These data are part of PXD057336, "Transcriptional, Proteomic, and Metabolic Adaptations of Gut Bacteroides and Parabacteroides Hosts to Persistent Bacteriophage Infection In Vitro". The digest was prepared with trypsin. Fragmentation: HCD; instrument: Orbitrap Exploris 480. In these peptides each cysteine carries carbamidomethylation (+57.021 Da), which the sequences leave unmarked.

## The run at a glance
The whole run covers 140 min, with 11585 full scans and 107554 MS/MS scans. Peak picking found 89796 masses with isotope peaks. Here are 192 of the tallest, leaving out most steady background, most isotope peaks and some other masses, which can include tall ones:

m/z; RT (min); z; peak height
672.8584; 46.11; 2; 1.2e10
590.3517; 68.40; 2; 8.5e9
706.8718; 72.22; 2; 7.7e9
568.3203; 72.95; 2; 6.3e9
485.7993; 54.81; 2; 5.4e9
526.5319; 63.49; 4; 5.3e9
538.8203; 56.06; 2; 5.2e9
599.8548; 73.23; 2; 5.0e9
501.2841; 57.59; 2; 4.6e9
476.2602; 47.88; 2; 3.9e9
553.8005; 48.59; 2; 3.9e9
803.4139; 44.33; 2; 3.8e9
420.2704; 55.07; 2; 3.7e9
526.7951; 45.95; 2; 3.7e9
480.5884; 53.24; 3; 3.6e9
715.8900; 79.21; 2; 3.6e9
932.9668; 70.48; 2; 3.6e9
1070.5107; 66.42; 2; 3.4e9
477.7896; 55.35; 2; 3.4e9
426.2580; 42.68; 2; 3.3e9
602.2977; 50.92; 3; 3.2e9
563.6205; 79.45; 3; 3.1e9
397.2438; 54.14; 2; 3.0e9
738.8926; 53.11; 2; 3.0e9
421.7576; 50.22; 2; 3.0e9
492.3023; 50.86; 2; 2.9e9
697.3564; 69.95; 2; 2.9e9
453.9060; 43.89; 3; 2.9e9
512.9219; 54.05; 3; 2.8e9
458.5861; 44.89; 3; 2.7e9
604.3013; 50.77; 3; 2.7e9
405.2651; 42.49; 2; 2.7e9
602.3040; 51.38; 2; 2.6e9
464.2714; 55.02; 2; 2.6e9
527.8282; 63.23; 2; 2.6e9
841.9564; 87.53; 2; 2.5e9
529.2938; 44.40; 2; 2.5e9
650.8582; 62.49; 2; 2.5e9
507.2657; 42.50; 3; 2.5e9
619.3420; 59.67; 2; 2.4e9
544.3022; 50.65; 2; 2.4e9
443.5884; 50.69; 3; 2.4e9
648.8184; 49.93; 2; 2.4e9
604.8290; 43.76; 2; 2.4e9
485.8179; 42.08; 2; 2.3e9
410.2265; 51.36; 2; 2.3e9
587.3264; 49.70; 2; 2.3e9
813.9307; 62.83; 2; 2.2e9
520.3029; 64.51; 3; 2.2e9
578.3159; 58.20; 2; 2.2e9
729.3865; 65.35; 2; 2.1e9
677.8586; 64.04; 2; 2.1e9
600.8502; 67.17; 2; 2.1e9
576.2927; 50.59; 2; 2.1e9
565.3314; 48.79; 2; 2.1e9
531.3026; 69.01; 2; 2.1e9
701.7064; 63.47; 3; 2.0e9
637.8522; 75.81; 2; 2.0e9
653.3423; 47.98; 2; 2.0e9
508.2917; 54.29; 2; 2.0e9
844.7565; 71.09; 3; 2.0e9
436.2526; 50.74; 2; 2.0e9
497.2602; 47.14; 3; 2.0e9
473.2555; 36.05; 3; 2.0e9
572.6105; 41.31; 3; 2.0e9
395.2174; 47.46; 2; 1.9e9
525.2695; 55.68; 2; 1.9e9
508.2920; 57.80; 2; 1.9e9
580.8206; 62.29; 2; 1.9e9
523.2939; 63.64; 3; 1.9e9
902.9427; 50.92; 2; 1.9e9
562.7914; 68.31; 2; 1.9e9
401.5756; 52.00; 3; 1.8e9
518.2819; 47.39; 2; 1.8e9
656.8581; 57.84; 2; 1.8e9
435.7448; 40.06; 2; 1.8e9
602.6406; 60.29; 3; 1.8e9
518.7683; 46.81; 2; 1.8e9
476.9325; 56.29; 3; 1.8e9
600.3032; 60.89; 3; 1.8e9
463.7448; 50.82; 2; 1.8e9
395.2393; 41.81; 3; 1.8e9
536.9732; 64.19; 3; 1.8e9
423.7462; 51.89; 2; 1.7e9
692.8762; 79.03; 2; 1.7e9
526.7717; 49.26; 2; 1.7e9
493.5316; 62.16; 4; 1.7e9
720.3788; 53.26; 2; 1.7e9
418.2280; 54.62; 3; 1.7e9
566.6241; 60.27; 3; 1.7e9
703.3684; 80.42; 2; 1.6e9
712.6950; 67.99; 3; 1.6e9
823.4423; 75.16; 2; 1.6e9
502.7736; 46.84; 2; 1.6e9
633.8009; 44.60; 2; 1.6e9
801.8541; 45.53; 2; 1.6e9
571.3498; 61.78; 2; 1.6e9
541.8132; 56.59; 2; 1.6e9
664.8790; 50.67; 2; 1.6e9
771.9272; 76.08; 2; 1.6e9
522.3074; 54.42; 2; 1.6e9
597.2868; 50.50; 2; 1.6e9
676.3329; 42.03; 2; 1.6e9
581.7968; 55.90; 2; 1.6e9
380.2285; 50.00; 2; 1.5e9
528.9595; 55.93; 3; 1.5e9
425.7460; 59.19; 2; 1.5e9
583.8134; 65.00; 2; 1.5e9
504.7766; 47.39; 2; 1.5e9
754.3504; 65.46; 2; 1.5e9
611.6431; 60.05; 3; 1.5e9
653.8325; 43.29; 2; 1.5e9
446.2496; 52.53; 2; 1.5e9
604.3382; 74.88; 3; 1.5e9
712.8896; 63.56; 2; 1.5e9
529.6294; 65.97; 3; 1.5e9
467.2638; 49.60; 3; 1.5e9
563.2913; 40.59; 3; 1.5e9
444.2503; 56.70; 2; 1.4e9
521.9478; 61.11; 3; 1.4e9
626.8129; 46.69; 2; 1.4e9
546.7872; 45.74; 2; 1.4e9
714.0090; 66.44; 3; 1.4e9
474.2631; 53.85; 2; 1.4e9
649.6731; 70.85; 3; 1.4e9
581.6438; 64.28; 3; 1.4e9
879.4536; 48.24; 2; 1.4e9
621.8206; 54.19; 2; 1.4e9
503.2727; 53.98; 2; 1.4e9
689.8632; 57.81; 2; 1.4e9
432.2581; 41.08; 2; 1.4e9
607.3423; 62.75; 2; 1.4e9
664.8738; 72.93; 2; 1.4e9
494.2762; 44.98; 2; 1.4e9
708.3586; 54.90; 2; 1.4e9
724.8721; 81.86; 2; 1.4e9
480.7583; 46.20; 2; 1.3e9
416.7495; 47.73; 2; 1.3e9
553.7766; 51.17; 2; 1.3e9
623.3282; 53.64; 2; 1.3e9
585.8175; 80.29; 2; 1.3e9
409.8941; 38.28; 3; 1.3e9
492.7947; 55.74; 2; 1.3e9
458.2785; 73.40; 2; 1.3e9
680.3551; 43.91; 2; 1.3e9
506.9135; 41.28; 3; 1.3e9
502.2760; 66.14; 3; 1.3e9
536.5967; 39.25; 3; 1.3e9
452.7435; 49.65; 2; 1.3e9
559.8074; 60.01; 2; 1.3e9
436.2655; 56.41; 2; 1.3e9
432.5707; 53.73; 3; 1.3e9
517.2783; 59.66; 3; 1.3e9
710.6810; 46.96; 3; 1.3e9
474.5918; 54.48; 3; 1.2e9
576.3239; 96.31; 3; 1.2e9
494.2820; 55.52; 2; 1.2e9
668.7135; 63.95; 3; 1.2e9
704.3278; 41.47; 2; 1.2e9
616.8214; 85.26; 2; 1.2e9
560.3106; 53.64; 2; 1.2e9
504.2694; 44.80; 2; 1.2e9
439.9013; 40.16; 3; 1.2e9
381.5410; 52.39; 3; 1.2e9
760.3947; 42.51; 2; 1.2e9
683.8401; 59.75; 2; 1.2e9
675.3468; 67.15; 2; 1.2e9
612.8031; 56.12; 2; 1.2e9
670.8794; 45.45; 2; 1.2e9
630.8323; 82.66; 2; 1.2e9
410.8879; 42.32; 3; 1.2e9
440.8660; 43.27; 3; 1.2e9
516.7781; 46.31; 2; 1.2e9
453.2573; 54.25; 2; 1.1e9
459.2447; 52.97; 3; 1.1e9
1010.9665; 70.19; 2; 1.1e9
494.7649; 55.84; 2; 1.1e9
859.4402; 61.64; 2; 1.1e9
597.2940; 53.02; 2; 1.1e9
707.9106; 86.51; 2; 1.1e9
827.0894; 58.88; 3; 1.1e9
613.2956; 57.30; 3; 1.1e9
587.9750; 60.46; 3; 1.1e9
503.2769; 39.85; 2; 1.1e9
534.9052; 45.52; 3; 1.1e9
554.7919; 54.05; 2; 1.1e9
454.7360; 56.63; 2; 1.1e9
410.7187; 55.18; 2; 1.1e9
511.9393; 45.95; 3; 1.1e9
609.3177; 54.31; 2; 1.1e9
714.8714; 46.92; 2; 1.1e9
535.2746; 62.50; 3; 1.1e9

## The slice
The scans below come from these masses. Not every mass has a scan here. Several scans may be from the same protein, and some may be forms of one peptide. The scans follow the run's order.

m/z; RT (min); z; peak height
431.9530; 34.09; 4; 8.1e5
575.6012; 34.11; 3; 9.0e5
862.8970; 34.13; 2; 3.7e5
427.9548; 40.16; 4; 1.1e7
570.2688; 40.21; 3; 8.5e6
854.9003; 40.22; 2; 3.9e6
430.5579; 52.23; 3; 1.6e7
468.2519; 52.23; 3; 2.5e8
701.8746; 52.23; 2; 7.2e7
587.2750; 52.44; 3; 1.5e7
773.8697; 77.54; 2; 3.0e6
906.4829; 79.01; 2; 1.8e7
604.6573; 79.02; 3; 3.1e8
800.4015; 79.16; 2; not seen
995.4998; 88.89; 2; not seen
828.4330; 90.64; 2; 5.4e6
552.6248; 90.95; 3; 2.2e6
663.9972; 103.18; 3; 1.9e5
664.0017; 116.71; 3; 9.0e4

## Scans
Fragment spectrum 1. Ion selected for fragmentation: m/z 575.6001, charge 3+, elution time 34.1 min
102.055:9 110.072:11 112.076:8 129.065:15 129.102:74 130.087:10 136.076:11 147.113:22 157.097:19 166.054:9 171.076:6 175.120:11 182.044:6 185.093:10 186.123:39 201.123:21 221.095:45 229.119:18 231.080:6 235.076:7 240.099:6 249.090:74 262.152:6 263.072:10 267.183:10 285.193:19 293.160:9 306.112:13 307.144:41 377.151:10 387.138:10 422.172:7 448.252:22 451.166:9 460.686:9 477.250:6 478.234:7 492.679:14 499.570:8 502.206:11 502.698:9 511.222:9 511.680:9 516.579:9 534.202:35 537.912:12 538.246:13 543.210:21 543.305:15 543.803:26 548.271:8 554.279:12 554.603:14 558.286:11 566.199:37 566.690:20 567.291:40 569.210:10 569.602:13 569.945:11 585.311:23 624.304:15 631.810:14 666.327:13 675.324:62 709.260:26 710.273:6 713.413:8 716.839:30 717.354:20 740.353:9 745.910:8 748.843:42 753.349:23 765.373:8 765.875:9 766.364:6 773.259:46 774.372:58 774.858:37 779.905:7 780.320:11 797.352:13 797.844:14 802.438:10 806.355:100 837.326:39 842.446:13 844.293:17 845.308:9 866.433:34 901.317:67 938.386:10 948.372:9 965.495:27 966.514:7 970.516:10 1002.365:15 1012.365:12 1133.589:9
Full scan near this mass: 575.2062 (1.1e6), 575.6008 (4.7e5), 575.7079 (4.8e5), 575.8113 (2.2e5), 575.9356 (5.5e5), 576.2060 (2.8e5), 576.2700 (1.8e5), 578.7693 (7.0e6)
Best hit: IDM[Oxidation]SEYQEKHSVSR (very strong, 99%)
Peak identities: 102.055 immonium E; 110.072 immonium H; 136.076 immonium Y; 175.120 y1; 201.123 a2; 229.119 b2; 262.152 y2; 293.160 y5++; 448.252 y4; 477.250 y8-NH3++; 537.912 y13+++; 538.246 y13+++ 13C; 558.286 y9-H2O++; 567.291 y9++; 569.602 precursor-H2O+++; 585.311 y5; 631.810 y10++; 666.327 y11-H2O++; 675.324 y11++; 713.413 y6; 748.843 y12++; 797.352 y13-H2O++; 797.844 y13-NH3++; 806.355 y13++; 842.446 y7; 970.516 y8; 1133.589 y9

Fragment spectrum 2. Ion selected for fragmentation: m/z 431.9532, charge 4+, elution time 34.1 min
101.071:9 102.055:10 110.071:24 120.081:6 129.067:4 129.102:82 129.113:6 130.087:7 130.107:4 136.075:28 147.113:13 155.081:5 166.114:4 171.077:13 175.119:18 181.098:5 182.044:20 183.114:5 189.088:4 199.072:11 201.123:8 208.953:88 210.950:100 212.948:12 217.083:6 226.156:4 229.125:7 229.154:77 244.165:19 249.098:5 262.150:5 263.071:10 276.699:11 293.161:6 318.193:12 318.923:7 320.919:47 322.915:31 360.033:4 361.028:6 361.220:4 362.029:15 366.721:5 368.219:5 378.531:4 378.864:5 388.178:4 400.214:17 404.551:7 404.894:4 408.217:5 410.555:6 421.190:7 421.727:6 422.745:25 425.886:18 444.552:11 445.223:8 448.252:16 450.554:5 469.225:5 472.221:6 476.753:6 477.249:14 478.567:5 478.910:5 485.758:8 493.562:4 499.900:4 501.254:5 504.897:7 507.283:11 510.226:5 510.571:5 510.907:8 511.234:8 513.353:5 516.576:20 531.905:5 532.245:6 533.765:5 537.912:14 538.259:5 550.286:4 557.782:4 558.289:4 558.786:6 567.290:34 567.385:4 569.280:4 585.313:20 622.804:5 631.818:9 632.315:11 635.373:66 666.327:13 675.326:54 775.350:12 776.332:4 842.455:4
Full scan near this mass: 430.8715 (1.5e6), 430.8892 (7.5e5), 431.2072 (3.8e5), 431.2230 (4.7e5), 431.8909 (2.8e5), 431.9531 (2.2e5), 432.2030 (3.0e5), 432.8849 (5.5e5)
The same neutral mass as scan 1, in a different charge state and at about the same time. The peaks in common include scan 1's y4, y5, y5++, y7, y9++, y10++, y11++ and y13+++.
Best hit: IDM[Oxidation]SEYQEKHSVSR (very strong, 99%)
Peak identities: 101.071 immonium Q; 102.055 immonium E; 110.071 immonium H; 129.113 immonium R; 136.075 immonium Y; 175.119 y1; 201.123 a2; 262.150 y2; 293.161 y5++; 361.220 y3; 378.531 y9+++; 378.864 y9+++ 13C; 421.727 y7++; 448.252 y4; 450.554 y11+++; 476.753 y8-H2O++; 477.249 y8-NH3++; 485.758 y8++; 537.912 y13+++; 558.289 y9-H2O++; 558.786 y9-NH3++; 567.290 y9++; 585.313 y5; 622.804 y10-H2O++; 631.818 y10++; 632.315 y10++ 13C; 666.327 y11-H2O++; 675.326 y11++; 842.455 y7

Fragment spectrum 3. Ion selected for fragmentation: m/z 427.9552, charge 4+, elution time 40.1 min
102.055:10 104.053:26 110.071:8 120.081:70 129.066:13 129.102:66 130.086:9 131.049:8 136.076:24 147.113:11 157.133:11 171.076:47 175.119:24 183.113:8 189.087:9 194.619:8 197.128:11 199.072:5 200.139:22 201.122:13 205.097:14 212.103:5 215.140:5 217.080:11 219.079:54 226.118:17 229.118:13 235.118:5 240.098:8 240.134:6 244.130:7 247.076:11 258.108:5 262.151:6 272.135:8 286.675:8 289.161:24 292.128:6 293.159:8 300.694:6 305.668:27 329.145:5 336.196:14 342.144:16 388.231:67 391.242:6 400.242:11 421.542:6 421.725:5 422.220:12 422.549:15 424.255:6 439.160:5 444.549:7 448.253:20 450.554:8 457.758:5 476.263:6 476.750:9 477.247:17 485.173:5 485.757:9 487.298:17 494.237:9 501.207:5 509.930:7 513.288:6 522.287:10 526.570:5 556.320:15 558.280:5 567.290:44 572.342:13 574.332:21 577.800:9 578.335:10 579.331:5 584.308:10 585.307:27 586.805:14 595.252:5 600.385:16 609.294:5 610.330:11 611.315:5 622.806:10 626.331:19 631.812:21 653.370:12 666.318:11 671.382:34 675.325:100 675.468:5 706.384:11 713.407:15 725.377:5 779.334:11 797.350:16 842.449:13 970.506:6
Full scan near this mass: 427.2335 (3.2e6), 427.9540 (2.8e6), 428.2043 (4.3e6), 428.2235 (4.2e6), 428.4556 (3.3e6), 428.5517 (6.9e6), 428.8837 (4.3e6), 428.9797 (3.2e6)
Relative to scan 1, the neutral mass is about 15.99 Da lighter. Shared peaks include scan 1's y5, y5++, y6, y7, y8, y9++, y10++ and y11++.
Best hit: IDMSEYQEKHSVSR (very strong, 99%)
Peak identities: 102.055 immonium E; 104.053 immonium M; 110.071 immonium H; 136.076 immonium Y; 175.119 y1; 201.122 a2; 229.118 b2; 262.151 y2; 293.159 y5++; 342.144 b3-H2O; 421.542 y10+++; 421.725 y7++; 448.253 y4; 450.554 y11+++; 476.750 y8-H2O++; 477.247 y8-NH3++; 485.757 y8++; 494.237 y12+++; 558.280 y9-H2O++; 567.290 y9++; 585.307 y5; 622.806 y10-H2O++; 631.812 y10++; 666.318 y11-H2O++; 675.325 y11++; 713.407 y6; 842.449 y7; 970.506 y8

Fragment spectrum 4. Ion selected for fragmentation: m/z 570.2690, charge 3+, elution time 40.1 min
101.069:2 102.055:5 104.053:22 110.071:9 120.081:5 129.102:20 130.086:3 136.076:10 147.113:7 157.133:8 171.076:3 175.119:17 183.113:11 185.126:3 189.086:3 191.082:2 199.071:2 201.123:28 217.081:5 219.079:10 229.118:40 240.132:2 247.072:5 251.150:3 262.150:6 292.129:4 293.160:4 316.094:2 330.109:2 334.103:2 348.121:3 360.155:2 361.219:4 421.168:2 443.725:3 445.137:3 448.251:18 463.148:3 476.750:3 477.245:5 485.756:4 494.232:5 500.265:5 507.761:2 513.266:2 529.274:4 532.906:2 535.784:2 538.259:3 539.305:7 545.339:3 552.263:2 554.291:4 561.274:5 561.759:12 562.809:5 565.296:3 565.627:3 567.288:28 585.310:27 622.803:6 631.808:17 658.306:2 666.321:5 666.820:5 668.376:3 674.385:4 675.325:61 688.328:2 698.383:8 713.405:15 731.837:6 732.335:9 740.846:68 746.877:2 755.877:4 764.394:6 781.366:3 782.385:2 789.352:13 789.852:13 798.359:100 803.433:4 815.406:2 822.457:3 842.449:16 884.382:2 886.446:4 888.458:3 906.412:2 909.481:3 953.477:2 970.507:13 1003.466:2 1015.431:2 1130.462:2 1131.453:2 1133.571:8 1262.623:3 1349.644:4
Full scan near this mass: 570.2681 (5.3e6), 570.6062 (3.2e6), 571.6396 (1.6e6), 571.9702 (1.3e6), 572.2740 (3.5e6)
The same neutral mass as scan 3, in a different charge state and at about the same time. Recurring here: that scan's y6, y7, y8, y8++, y9++, y10++, y11++ and y12+++.
Best hit: IDMSEYQEKHSVSR (very strong, 99%)
Peak identities: 101.069 immonium Q; 102.055 immonium E; 104.053 immonium M; 110.071 immonium H; 136.076 immonium Y; 175.119 y1; 189.086 internal-SE-CO; 199.071 internal-SE-H2O; 201.123 a2; 217.081 internal-SE; 219.079 internal-MS; 229.118 b2; 262.150 y2; 292.129 internal-YQ; 293.160 y5++; 330.109 internal-MSE-H2O; 348.121 internal-MSE; 360.155 b3; 361.219 y3; 448.251 y4; 463.148 internal-DMSE; 476.750 y8-H2O++; 477.245 y8-NH3++; 485.756 y8++; 494.232 y12+++; 567.288 y9++; 585.310 y5; 622.803 y10-H2O++; 631.808 y10++; 666.321 y11-H2O++; 666.820 y11-H2O++ 13C; 675.325 y11++; 713.405 y6; 731.837 y12-H2O++; 732.335 y12-NH3++; 740.846 y12++; 789.352 y13-H2O++; 789.852 y13-NH3++; 798.359 y13++; 842.449 y7; 953.477 y8-NH3; 970.507 y8; 1133.571 y9; 1349.644 y11

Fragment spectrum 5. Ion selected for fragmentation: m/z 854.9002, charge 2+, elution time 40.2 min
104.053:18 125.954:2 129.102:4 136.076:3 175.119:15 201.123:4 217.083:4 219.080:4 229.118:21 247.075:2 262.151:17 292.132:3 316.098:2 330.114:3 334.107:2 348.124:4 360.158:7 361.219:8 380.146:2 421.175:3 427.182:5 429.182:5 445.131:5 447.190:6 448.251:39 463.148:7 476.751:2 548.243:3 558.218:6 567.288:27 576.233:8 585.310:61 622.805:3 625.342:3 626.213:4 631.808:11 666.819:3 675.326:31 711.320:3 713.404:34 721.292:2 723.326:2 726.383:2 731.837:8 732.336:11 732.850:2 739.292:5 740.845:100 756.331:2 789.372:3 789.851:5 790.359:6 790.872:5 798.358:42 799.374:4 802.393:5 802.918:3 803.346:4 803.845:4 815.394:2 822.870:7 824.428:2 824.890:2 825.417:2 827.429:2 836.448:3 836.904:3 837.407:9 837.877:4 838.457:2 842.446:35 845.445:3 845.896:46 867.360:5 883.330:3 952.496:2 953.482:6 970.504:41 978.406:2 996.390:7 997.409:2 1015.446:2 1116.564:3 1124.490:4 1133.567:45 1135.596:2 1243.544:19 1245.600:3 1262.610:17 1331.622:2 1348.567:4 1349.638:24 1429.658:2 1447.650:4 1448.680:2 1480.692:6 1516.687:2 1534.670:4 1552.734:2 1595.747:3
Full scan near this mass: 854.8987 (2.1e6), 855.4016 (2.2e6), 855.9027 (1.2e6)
Same neutral mass as scan 4, at another charge and at about the same time. Recurring here: scan 4's y8, y9, y9++, y10++, y11, y11++, y12++ and y13++.
Best hit: IDMSEYQEKHSVSR (very strong, 99%)
Peak identities: 104.053 immonium M; 136.076 immonium Y; 175.119 y1; 201.123 a2; 217.083 internal-SE; 219.080 internal-MS; 229.118 b2; 247.075 internal-DM; 262.151 y2; 316.098 internal-DMS-H2O; 330.114 internal-MSE-H2O; 334.107 internal-DMS; 348.124 internal-MSE; 360.158 b3; 361.219 y3; 380.146 internal-SEY; 429.182 b4-H2O; 447.190 b4; 448.251 y4; 463.148 internal-DMSE; 476.751 y8-H2O++; 558.218 b5-H2O; 567.288 y9++; 576.233 b5; 585.310 y5; 622.805 y10-H2O++; 631.808 y10++; 675.326 y11++; 713.404 y6; 731.837 y12-H2O++; 732.336 y12-NH3++; 739.292 b6; 740.845 y12++; 789.851 y13-NH3++; 790.359 y13-NH3++ 13C; 798.358 y13++; 824.428 y7-H2O; 825.417 y7-NH3; 842.446 y7; 845.896 precursor-H2O++; 867.360 b7; 952.496 y8-H2O; 953.482 y8-NH3; 970.504 y8; 996.390 b8; 1124.490 b9; 1133.567 y9; 1243.544 b10-H2O; 1262.610 y10; 1331.622 y11-H2O; 1349.638 y11; 1447.650 b12; 1480.692 y12; 1534.670 b13

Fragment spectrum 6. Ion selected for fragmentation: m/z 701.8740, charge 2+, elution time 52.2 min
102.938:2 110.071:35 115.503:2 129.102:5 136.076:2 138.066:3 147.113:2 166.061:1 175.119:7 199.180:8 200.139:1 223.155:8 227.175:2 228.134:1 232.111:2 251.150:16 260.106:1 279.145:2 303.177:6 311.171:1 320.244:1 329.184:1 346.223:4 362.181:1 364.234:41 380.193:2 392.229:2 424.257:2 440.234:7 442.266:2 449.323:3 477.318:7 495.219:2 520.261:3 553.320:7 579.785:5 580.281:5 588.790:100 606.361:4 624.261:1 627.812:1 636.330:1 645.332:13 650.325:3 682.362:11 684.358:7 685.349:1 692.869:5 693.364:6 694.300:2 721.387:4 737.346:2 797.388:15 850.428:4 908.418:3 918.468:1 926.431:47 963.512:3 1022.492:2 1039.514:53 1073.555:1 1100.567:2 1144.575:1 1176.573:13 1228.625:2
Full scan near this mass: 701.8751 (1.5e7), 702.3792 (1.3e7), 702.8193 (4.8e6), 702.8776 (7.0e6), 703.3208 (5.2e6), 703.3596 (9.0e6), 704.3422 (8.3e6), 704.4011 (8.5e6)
Best hit: LLHLEDELHQR (very strong, 99%)
Peak identities: 110.071 immonium H; 175.119 y1; 199.180 a2; 223.155 internal-LH-CO; 227.175 b2; 251.150 internal-LH; 303.177 y2; 346.223 b3-H2O; 362.181 internal-HLE-H2O; 364.234 b3; 380.193 internal-HLE; 440.234 y3; 449.323 a4; 477.318 b4; 495.219 internal-HLED; 520.261 y8++; 553.320 y4; 579.785 y9-H2O++; 580.281 y9-NH3++; 588.790 y9++; 606.361 b5; 636.330 y10-H2O++; 645.332 y10++; 682.362 y5; 692.869 precursor-H2O++; 693.364 precursor-NH3++; 721.387 b6; 797.388 y6; 850.428 b7; 908.418 y7-H2O; 926.431 y7; 963.512 b8; 1022.492 y8-NH3; 1039.514 y8; 1100.567 b9; 1176.573 y9; 1228.625 b10

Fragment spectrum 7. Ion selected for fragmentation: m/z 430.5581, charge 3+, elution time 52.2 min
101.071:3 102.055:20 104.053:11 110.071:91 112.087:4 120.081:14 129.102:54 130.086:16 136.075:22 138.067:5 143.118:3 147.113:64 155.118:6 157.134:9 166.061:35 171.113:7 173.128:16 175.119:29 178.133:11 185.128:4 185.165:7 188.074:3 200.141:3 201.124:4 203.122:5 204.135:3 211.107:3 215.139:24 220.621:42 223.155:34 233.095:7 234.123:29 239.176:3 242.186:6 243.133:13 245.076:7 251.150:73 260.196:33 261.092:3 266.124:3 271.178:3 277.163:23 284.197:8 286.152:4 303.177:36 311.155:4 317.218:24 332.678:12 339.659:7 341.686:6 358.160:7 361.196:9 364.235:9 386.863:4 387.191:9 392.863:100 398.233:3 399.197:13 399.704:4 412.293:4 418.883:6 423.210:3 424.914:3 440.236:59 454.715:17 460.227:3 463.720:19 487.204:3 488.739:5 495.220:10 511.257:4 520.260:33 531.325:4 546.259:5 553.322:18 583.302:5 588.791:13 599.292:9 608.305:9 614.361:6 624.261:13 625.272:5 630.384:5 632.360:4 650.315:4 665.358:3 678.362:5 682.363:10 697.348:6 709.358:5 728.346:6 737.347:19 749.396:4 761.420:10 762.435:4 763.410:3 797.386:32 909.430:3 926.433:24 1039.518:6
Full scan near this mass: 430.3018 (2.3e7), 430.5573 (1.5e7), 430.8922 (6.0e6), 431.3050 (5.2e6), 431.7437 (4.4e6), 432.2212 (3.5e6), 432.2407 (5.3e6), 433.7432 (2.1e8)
Relative to scan 6, this peptide measures about 113.08 Da lighter. The two peak together, so the shorter may have broken off the longer in the ion source. Recurring here: that scan's y3, y4, y5, y6, y7, y8, y8++ and y9++. Shifted by that mass: that scan's b3 to 251.150 (b2 here), b4 to 364.235 (b3 here), b6 to 608.305 (b5 here), b7 to 737.347 (b6 here).
Best hit: LHLEDELHQR (very strong, 99%)
Peak identities: 101.071 immonium Q; 102.055 immonium E; 110.071 immonium H; 112.087 immonium R-NH3; 175.119 y1; 215.139 internal-LE-CO; 220.621 y3++; 223.155 a2; 243.133 internal-LE; 245.076 internal-ED; 251.150 b2; 266.124 internal-HQ; 277.163 y4++; 286.152 y2-NH3; 303.177 y2; 332.678 y5-H2O++; 341.686 y5++; 358.160 internal-LED; 364.235 b3; 392.863 y9+++; 399.197 y6++; 423.210 y3-NH3; 440.236 y3; 454.715 y7-H2O++; 463.720 y7++; 487.204 internal-LEDE; 495.220 internal-HLED; 511.257 y8-H2O++; 520.260 y8++; 553.322 y4; 588.791 y9++; 608.305 b5; 682.363 y5; 737.347 b6; 797.386 y6; 926.433 y7; 1039.518 y8

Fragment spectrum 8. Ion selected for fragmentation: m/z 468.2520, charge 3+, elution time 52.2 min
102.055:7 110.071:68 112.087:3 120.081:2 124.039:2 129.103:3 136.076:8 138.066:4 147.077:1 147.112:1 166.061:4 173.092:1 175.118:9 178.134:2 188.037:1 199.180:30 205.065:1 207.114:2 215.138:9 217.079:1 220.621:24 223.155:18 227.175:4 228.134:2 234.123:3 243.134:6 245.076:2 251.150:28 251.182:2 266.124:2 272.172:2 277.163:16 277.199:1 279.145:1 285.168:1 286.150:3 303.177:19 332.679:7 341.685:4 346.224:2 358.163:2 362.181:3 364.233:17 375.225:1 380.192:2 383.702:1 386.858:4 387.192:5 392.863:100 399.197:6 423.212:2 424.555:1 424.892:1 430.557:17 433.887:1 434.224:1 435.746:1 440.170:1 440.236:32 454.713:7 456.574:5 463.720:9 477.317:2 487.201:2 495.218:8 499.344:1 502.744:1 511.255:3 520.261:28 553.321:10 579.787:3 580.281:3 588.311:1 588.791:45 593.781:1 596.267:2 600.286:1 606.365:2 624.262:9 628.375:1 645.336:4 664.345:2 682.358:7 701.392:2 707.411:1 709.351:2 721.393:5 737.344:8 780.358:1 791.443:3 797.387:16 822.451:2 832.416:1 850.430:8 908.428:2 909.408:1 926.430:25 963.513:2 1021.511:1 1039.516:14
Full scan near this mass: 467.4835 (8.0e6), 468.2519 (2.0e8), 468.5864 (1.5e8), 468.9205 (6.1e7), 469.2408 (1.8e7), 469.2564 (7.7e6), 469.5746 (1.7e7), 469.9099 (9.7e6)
The same neutral mass as scan 6, at another charge and at about the same time. Recurring here: scan 6's y4, y5, y6, y7, y8, y8++, y9++ and y10++.
Best hit: LLHLEDELHQR (very strong, 99%)
Peak identities: 102.055 immonium E; 110.071 immonium H; 112.087 immonium R-NH3; 175.118 y1; 199.180 a2; 215.138 internal-LE-CO; 217.079 internal-ED-CO; 220.621 y3++; 223.155 internal-LH-CO; 227.175 b2; 243.134 internal-LE; 245.076 internal-ED; 251.150 internal-LH; 266.124 internal-HQ; 277.163 y4++; 285.168 y2-H2O; 286.150 y2-NH3; 303.177 y2; 332.679 y5-H2O++; 341.685 y5++; 346.224 b3-H2O; 358.163 internal-LED; 362.181 internal-HLE-H2O; 364.233 b3; 380.192 internal-HLE; 392.863 y9+++; 399.197 y6++; 423.212 y3-NH3; 430.557 y10+++; 440.236 y3; 454.713 y7-H2O++; 463.720 y7++; 477.317 b4; 487.201 internal-LEDE; 495.218 internal-HLED; 511.255 y8-H2O++; 520.261 y8++; 553.321 y4; 579.787 y9-H2O++; 580.281 y9-NH3++; 588.791 y9++; 606.365 b5; 645.336 y10++; 664.345 y5-H2O; 682.358 y5; 721.393 b6; 780.358 y6-NH3; 797.387 y6; 832.416 b7-H2O; 850.430 b7; 908.428 y7-H2O; 909.408 y7-NH3; 926.430 y7; 963.513 b8; 1021.511 y8-H2O; 1039.516 y8

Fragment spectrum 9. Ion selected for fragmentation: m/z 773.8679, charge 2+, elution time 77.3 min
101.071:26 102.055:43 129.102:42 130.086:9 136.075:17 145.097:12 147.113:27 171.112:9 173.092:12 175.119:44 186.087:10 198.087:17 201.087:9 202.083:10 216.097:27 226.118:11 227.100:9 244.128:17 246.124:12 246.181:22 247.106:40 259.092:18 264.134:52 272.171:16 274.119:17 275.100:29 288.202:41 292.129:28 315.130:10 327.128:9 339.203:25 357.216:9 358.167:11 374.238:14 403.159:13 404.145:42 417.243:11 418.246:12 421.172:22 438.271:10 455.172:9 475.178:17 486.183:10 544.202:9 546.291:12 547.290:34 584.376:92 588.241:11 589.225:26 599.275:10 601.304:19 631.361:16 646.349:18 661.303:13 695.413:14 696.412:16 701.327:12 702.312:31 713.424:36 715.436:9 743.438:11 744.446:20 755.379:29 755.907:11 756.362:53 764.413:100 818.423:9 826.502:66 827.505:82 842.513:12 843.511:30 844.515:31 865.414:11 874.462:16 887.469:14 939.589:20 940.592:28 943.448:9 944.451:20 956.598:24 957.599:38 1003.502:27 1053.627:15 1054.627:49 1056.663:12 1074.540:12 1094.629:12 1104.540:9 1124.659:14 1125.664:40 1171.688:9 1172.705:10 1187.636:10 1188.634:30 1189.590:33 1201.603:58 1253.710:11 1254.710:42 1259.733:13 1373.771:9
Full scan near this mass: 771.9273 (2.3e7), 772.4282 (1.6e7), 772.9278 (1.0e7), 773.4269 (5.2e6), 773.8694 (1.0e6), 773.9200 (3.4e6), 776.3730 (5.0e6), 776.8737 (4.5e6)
Best hit: EEVDAEDIADVVSR (strong, 90%)
Peak identities: 102.055 a1; 175.119 y1; 259.092 b2; 455.172 b4-H2O; 646.349 y6; 874.462 y8; 1003.502 y9; 1074.540 y10

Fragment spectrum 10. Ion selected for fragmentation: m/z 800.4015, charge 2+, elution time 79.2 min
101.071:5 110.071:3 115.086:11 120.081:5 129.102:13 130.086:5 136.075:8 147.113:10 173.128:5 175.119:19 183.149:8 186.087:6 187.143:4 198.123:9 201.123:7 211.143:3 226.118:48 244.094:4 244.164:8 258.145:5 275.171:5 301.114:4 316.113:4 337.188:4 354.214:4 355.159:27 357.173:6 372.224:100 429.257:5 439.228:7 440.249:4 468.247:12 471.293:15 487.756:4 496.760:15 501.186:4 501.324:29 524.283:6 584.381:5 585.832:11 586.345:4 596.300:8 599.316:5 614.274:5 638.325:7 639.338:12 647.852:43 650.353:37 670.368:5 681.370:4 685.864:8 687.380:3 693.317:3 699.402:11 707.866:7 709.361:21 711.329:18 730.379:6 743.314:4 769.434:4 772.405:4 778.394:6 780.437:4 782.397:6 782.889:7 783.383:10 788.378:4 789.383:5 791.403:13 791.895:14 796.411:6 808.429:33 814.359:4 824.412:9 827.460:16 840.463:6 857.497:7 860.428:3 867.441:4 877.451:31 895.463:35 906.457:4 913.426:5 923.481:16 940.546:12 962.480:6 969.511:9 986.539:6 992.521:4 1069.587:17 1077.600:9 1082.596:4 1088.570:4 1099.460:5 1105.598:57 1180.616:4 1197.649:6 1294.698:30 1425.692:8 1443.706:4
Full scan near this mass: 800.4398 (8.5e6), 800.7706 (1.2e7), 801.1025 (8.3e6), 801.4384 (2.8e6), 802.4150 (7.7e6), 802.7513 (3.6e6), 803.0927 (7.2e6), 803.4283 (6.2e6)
Best hit: GQDEAIEAVADAVRR (very strong, 99%)
Peak identities: 101.071 immonium Q; 175.119 y1; 186.087 b2; 301.114 b3; 316.113 internal-DEA; 357.173 internal-AVAD; 429.257 y8++; 501.186 b5; 501.324 y4; 585.832 y11++; 599.316 y5-NH3; 614.274 b6; 650.353 y12++; 670.368 y6-NH3; 687.380 y6; 707.866 y13++; 743.314 b7; 769.434 y7-NH3; 791.403 precursor-H2O++; 791.895 precursor-NH3++; 814.359 b8; 840.463 y8-NH3; 857.497 y8; 913.426 b9; 969.511 y9-NH3; 986.539 y9; 1082.596 y10-NH3; 1425.692 b14

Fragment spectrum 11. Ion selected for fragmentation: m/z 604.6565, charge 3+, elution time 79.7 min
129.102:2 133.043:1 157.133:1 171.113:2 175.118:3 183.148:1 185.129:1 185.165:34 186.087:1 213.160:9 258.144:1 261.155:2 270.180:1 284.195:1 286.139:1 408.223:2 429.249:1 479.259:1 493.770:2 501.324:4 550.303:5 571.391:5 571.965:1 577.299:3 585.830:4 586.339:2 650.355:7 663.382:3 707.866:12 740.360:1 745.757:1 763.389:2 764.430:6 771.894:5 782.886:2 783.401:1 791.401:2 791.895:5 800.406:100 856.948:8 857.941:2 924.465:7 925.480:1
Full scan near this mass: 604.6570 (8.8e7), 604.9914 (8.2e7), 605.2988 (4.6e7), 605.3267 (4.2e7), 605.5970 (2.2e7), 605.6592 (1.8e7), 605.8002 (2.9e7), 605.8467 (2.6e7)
Relative to scan 10, this peptide measures about 212.16 Da heavier. The peaks in common include scan 10's y1, y4, y8++, y11++, y12++ and y13++.
Best hit: VIGQDEAIEAVADAVRR (very strong, 99%)
Peak identities: 157.133 internal-AI-CO; 171.113 internal-IG; 175.118 y1; 185.129 internal-AI; 185.165 a2; 186.087 internal-GQ; 213.160 b2; 270.180 b3; 286.139 internal-VAD; 429.249 y8++; 493.770 y9++; 501.324 y4; 585.830 y11++; 650.355 y12++; 707.866 y13++; 763.389 y14-NH3++; 771.894 y14++; 791.401 y15-H2O++; 791.895 y15-NH3++; 800.406 y15++; 856.948 y16++

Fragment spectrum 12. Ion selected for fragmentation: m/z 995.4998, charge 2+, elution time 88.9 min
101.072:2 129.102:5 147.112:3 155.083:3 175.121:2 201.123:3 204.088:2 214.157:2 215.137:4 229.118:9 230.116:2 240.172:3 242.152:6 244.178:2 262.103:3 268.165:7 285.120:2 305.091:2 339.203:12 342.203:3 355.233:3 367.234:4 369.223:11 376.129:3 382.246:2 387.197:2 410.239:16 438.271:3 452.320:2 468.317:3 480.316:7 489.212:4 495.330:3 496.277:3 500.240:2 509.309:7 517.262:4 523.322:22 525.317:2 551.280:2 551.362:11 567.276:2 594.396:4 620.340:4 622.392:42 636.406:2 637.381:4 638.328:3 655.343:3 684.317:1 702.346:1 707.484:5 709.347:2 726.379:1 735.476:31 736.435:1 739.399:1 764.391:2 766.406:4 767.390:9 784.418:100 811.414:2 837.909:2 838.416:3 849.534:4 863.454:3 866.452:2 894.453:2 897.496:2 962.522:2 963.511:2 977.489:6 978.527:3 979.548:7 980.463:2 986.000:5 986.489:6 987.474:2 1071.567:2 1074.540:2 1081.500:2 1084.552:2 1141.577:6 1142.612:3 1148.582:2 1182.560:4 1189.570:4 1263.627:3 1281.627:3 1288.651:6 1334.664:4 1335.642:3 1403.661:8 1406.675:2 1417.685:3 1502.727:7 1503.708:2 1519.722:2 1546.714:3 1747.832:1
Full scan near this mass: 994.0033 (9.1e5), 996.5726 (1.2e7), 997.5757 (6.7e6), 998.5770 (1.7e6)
Compared with scan 9, this peptide measures about 443.26 Da heavier. The peaks in common include scan 9's y1 and y10. Moved by the same mass: scan 9's b2 to 702.346 (b6 here).
Best hit: AMIKEEVDAEDIADVVSR (strong, 90%)
Peak identities: 175.121 y1; 702.346 b6; 709.347 y13++; 837.909 y15++; 838.416 y15++ 13C; 894.453 y16++; 986.489 precursor-H2O++; 987.474 b9; 1074.540 y10; 1189.570 y11; 1288.651 y12; 1417.685 y13; 1546.714 y14

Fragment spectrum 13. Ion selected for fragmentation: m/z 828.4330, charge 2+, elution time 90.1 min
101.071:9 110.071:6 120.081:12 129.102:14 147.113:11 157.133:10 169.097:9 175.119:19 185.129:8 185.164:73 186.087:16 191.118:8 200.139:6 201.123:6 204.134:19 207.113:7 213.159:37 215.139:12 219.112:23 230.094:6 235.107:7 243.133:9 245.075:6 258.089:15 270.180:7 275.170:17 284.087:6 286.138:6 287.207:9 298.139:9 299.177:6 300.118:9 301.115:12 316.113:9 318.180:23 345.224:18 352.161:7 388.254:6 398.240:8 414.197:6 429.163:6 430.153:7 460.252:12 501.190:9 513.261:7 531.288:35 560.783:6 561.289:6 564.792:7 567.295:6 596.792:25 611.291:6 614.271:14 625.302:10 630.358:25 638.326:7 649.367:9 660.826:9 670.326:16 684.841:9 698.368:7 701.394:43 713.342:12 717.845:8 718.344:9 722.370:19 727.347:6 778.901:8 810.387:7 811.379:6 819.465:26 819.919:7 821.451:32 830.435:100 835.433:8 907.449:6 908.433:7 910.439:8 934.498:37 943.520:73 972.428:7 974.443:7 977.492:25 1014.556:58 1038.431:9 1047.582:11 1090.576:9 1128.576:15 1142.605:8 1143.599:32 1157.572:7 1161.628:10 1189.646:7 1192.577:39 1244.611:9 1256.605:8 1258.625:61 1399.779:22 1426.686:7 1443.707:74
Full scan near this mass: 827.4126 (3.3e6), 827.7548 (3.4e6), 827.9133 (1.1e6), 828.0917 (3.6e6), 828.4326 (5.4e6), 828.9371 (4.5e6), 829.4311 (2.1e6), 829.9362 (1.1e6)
Relative to scan 11, this peptide measures about 156.10 Da lighter. Recurring here: that scan's b2, b3 and y1. Shifted by that mass, divided by the ion's charge: scan 11's y4 to 345.224 (y3 here), y16++ to 778.901 (y15++ here).
Best hit: VIGQDEAIEAVADAVR (very strong, 99%)
Peak identities: 101.071 immonium Q; 157.133 internal-AI-CO; 175.119 y1; 185.129 internal-AI; 185.164 a2; 186.087 internal-GQ; 213.159 b2; 215.139 internal-IE-CO; 243.133 internal-IE; 245.075 internal-DE; 270.180 b3; 286.138 internal-VAD; 301.115 internal-GQD; 316.113 internal-DEA; 345.224 y3; 398.240 b4; 414.197 internal-IGQD; 430.153 internal-GQDE; 460.252 y4; 513.261 b5; 531.288 y5; 630.358 y6; 684.841 y13-H2O++; 701.394 y7; 713.342 b7; 778.901 y15++; 819.919 precursor-NH3++; 830.435 y8; 943.520 y9; 1014.556 y10; 1143.599 y11; 1258.625 y12; 1426.686 y14-NH3; 1443.707 y14

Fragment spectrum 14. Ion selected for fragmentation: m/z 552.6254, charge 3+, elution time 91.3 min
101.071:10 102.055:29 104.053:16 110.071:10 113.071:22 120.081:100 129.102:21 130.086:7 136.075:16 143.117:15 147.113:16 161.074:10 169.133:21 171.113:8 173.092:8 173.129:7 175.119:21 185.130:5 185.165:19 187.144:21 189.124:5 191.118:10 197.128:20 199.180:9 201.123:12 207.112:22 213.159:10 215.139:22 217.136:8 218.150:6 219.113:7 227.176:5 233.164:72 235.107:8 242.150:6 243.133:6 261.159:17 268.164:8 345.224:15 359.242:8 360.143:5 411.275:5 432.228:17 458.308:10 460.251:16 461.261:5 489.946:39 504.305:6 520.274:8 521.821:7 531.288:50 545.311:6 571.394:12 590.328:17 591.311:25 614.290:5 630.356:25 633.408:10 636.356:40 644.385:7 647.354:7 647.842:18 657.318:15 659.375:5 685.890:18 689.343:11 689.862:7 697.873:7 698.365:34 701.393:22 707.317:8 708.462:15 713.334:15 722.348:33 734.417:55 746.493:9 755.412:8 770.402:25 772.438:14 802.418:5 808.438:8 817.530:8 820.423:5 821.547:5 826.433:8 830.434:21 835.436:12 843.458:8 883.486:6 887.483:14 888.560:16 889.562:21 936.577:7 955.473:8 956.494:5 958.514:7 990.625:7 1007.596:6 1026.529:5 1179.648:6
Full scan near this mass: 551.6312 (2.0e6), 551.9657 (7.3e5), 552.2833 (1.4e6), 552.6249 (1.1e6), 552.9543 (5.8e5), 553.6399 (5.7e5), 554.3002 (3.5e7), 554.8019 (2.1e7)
Same neutral mass as scan 13, at another charge. The peaks in common include that scan's b2, y1, y3, y4, y5, y6, y7 and y8.
Best hit: VIGQDEAIEAVADAVR (very strong, 99%)
Peak identities: 101.071 immonium Q; 102.055 immonium E; 175.119 y1; 185.165 a2; 213.159 b2; 345.224 y3; 460.251 y4; 531.288 y5; 630.356 y6; 701.393 y7; 826.433 b8; 830.434 y8; 955.473 b9

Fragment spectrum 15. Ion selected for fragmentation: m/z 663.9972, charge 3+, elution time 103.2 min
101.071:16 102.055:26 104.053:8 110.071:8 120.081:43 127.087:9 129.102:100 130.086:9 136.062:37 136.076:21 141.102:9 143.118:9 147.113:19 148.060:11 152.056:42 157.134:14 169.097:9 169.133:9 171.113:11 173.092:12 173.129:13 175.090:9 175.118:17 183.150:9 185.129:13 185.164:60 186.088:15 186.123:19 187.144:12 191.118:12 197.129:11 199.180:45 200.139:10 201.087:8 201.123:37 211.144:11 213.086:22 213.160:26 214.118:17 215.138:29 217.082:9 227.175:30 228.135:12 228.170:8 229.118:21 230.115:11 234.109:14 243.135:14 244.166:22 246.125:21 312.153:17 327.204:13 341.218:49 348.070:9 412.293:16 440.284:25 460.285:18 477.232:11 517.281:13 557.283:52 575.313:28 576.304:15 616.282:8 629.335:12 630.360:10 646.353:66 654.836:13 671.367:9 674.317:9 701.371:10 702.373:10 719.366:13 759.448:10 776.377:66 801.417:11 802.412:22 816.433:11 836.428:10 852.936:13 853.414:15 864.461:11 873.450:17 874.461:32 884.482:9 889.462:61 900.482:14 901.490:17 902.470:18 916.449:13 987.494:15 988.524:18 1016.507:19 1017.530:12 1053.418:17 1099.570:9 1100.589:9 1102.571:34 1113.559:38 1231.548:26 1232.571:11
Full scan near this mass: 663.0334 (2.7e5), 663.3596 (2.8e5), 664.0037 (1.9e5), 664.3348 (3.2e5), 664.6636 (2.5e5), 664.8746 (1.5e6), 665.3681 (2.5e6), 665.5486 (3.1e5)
Relative to scan 9, this peptide measures about 443.25 Da heavier. Recurring here: that scan's y1, y6 and y8.
Best hit: AMIKEEVDAEDIADVVSR (strong, 90%)
Peak identities: 102.055 immonium E; 104.053 immonium M; 175.090 a2; 175.118 y1; 214.118 b4-NH3++; 460.285 y4; 575.313 y5; 616.282 b11++; 629.335 y6-NH3; 646.353 y6; 759.448 y7; 801.417 b7; 874.461 y8; 916.449 b8; 987.494 b9; 1231.548 b11
Probable second peptide in the scan: IINVLGSDGKLAE (2+), giving 148.060 y1; 227.175 b2; 341.218 b3; 440.284 b4; 776.377 y8; 889.462 y9; 988.524 y10; 1102.571 y11

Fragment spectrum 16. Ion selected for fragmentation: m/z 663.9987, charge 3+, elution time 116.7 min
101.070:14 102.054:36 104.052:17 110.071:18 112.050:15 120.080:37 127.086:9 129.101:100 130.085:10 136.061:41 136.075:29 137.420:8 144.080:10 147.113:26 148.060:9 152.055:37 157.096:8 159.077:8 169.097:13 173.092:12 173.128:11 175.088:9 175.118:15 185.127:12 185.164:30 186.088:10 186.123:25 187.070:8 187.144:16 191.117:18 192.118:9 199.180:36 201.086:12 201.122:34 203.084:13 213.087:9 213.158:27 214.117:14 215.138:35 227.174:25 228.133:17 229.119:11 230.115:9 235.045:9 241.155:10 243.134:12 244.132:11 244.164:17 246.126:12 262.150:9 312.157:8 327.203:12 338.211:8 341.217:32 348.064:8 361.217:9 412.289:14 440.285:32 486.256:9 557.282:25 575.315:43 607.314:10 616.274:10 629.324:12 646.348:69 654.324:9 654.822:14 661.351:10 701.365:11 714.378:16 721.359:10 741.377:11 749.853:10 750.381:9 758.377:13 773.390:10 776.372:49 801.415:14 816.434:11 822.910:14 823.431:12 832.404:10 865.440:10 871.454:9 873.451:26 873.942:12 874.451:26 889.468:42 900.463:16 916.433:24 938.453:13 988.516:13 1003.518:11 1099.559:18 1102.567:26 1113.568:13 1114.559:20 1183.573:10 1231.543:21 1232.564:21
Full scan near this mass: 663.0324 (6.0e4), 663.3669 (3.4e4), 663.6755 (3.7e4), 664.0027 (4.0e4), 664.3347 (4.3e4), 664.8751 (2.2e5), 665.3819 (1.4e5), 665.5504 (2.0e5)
Same precursor as scan 15, but 14 min later. Shared peaks include that scan's b7, b8, b11, b11++, y1, y5, y6 and y8.
Best hit: AMIKEEVDAEDIADVVSR (very strong, 99%)
Peak identities: 102.054 immonium E; 104.052 immonium M; 175.088 a2; 175.118 y1; 203.084 b2; 214.117 b4-NH3++; 262.150 y2; 361.217 y3; 575.315 y5; 616.274 b11++; 629.324 y6-NH3; 646.348 y6; 801.415 b7; 874.451 y8; 916.433 b8; 1231.543 b11
Probable second peptide in the scan: IINVLGSDGKLAE (2+), giving 148.060 y1; 227.174 b2; 341.217 b3; 440.285 b4; 776.372 y8; 1102.567 y11

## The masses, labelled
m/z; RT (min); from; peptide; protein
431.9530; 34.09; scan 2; IDM[Oxidation]SEYQEKHSVSR; clpB
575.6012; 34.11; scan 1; IDM[Oxidation]SEYQEKHSVSR; clpB
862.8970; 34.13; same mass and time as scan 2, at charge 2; IDM[Oxidation]SEYQEKHSVSR; clpB
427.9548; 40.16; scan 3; IDMSEYQEKHSVSR; clpB
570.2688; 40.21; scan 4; IDMSEYQEKHSVSR; clpB
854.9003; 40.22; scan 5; IDMSEYQEKHSVSR; clpB
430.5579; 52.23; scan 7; LHLEDELHQR; clpB
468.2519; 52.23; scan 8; LLHLEDELHQR; clpB
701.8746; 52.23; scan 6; LLHLEDELHQR; clpB
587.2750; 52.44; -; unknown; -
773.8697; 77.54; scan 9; EEVDAEDIADVVSR; clpB
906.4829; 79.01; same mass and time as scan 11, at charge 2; VIGQDEAIEAVADAVRR; clpB
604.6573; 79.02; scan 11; VIGQDEAIEAVADAVRR; clpB
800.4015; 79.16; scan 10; GQDEAIEAVADAVRR; clpB
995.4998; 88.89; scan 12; AMIKEEVDAEDIADVVSR; clpB
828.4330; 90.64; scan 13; VIGQDEAIEAVADAVR; clpB
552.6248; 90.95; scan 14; VIGQDEAIEAVADAVR; clpB
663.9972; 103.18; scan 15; AMIKEEVDAEDIADVVSR; clpB
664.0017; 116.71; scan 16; AMIKEEVDAEDIADVVSR; clpB

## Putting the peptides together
- Scans 1, 2, 3, 4, 5, 6, 7, 8, 9, 10, 11, 12, 13, 14, 15 and 16: 8 peptides of Chaperone protein ClpB (clpB, A0A3E4KXN7, Bacteroides intestinalis). These scans cover residues 523-540, 557-584 and 630-643 of its 862 residues.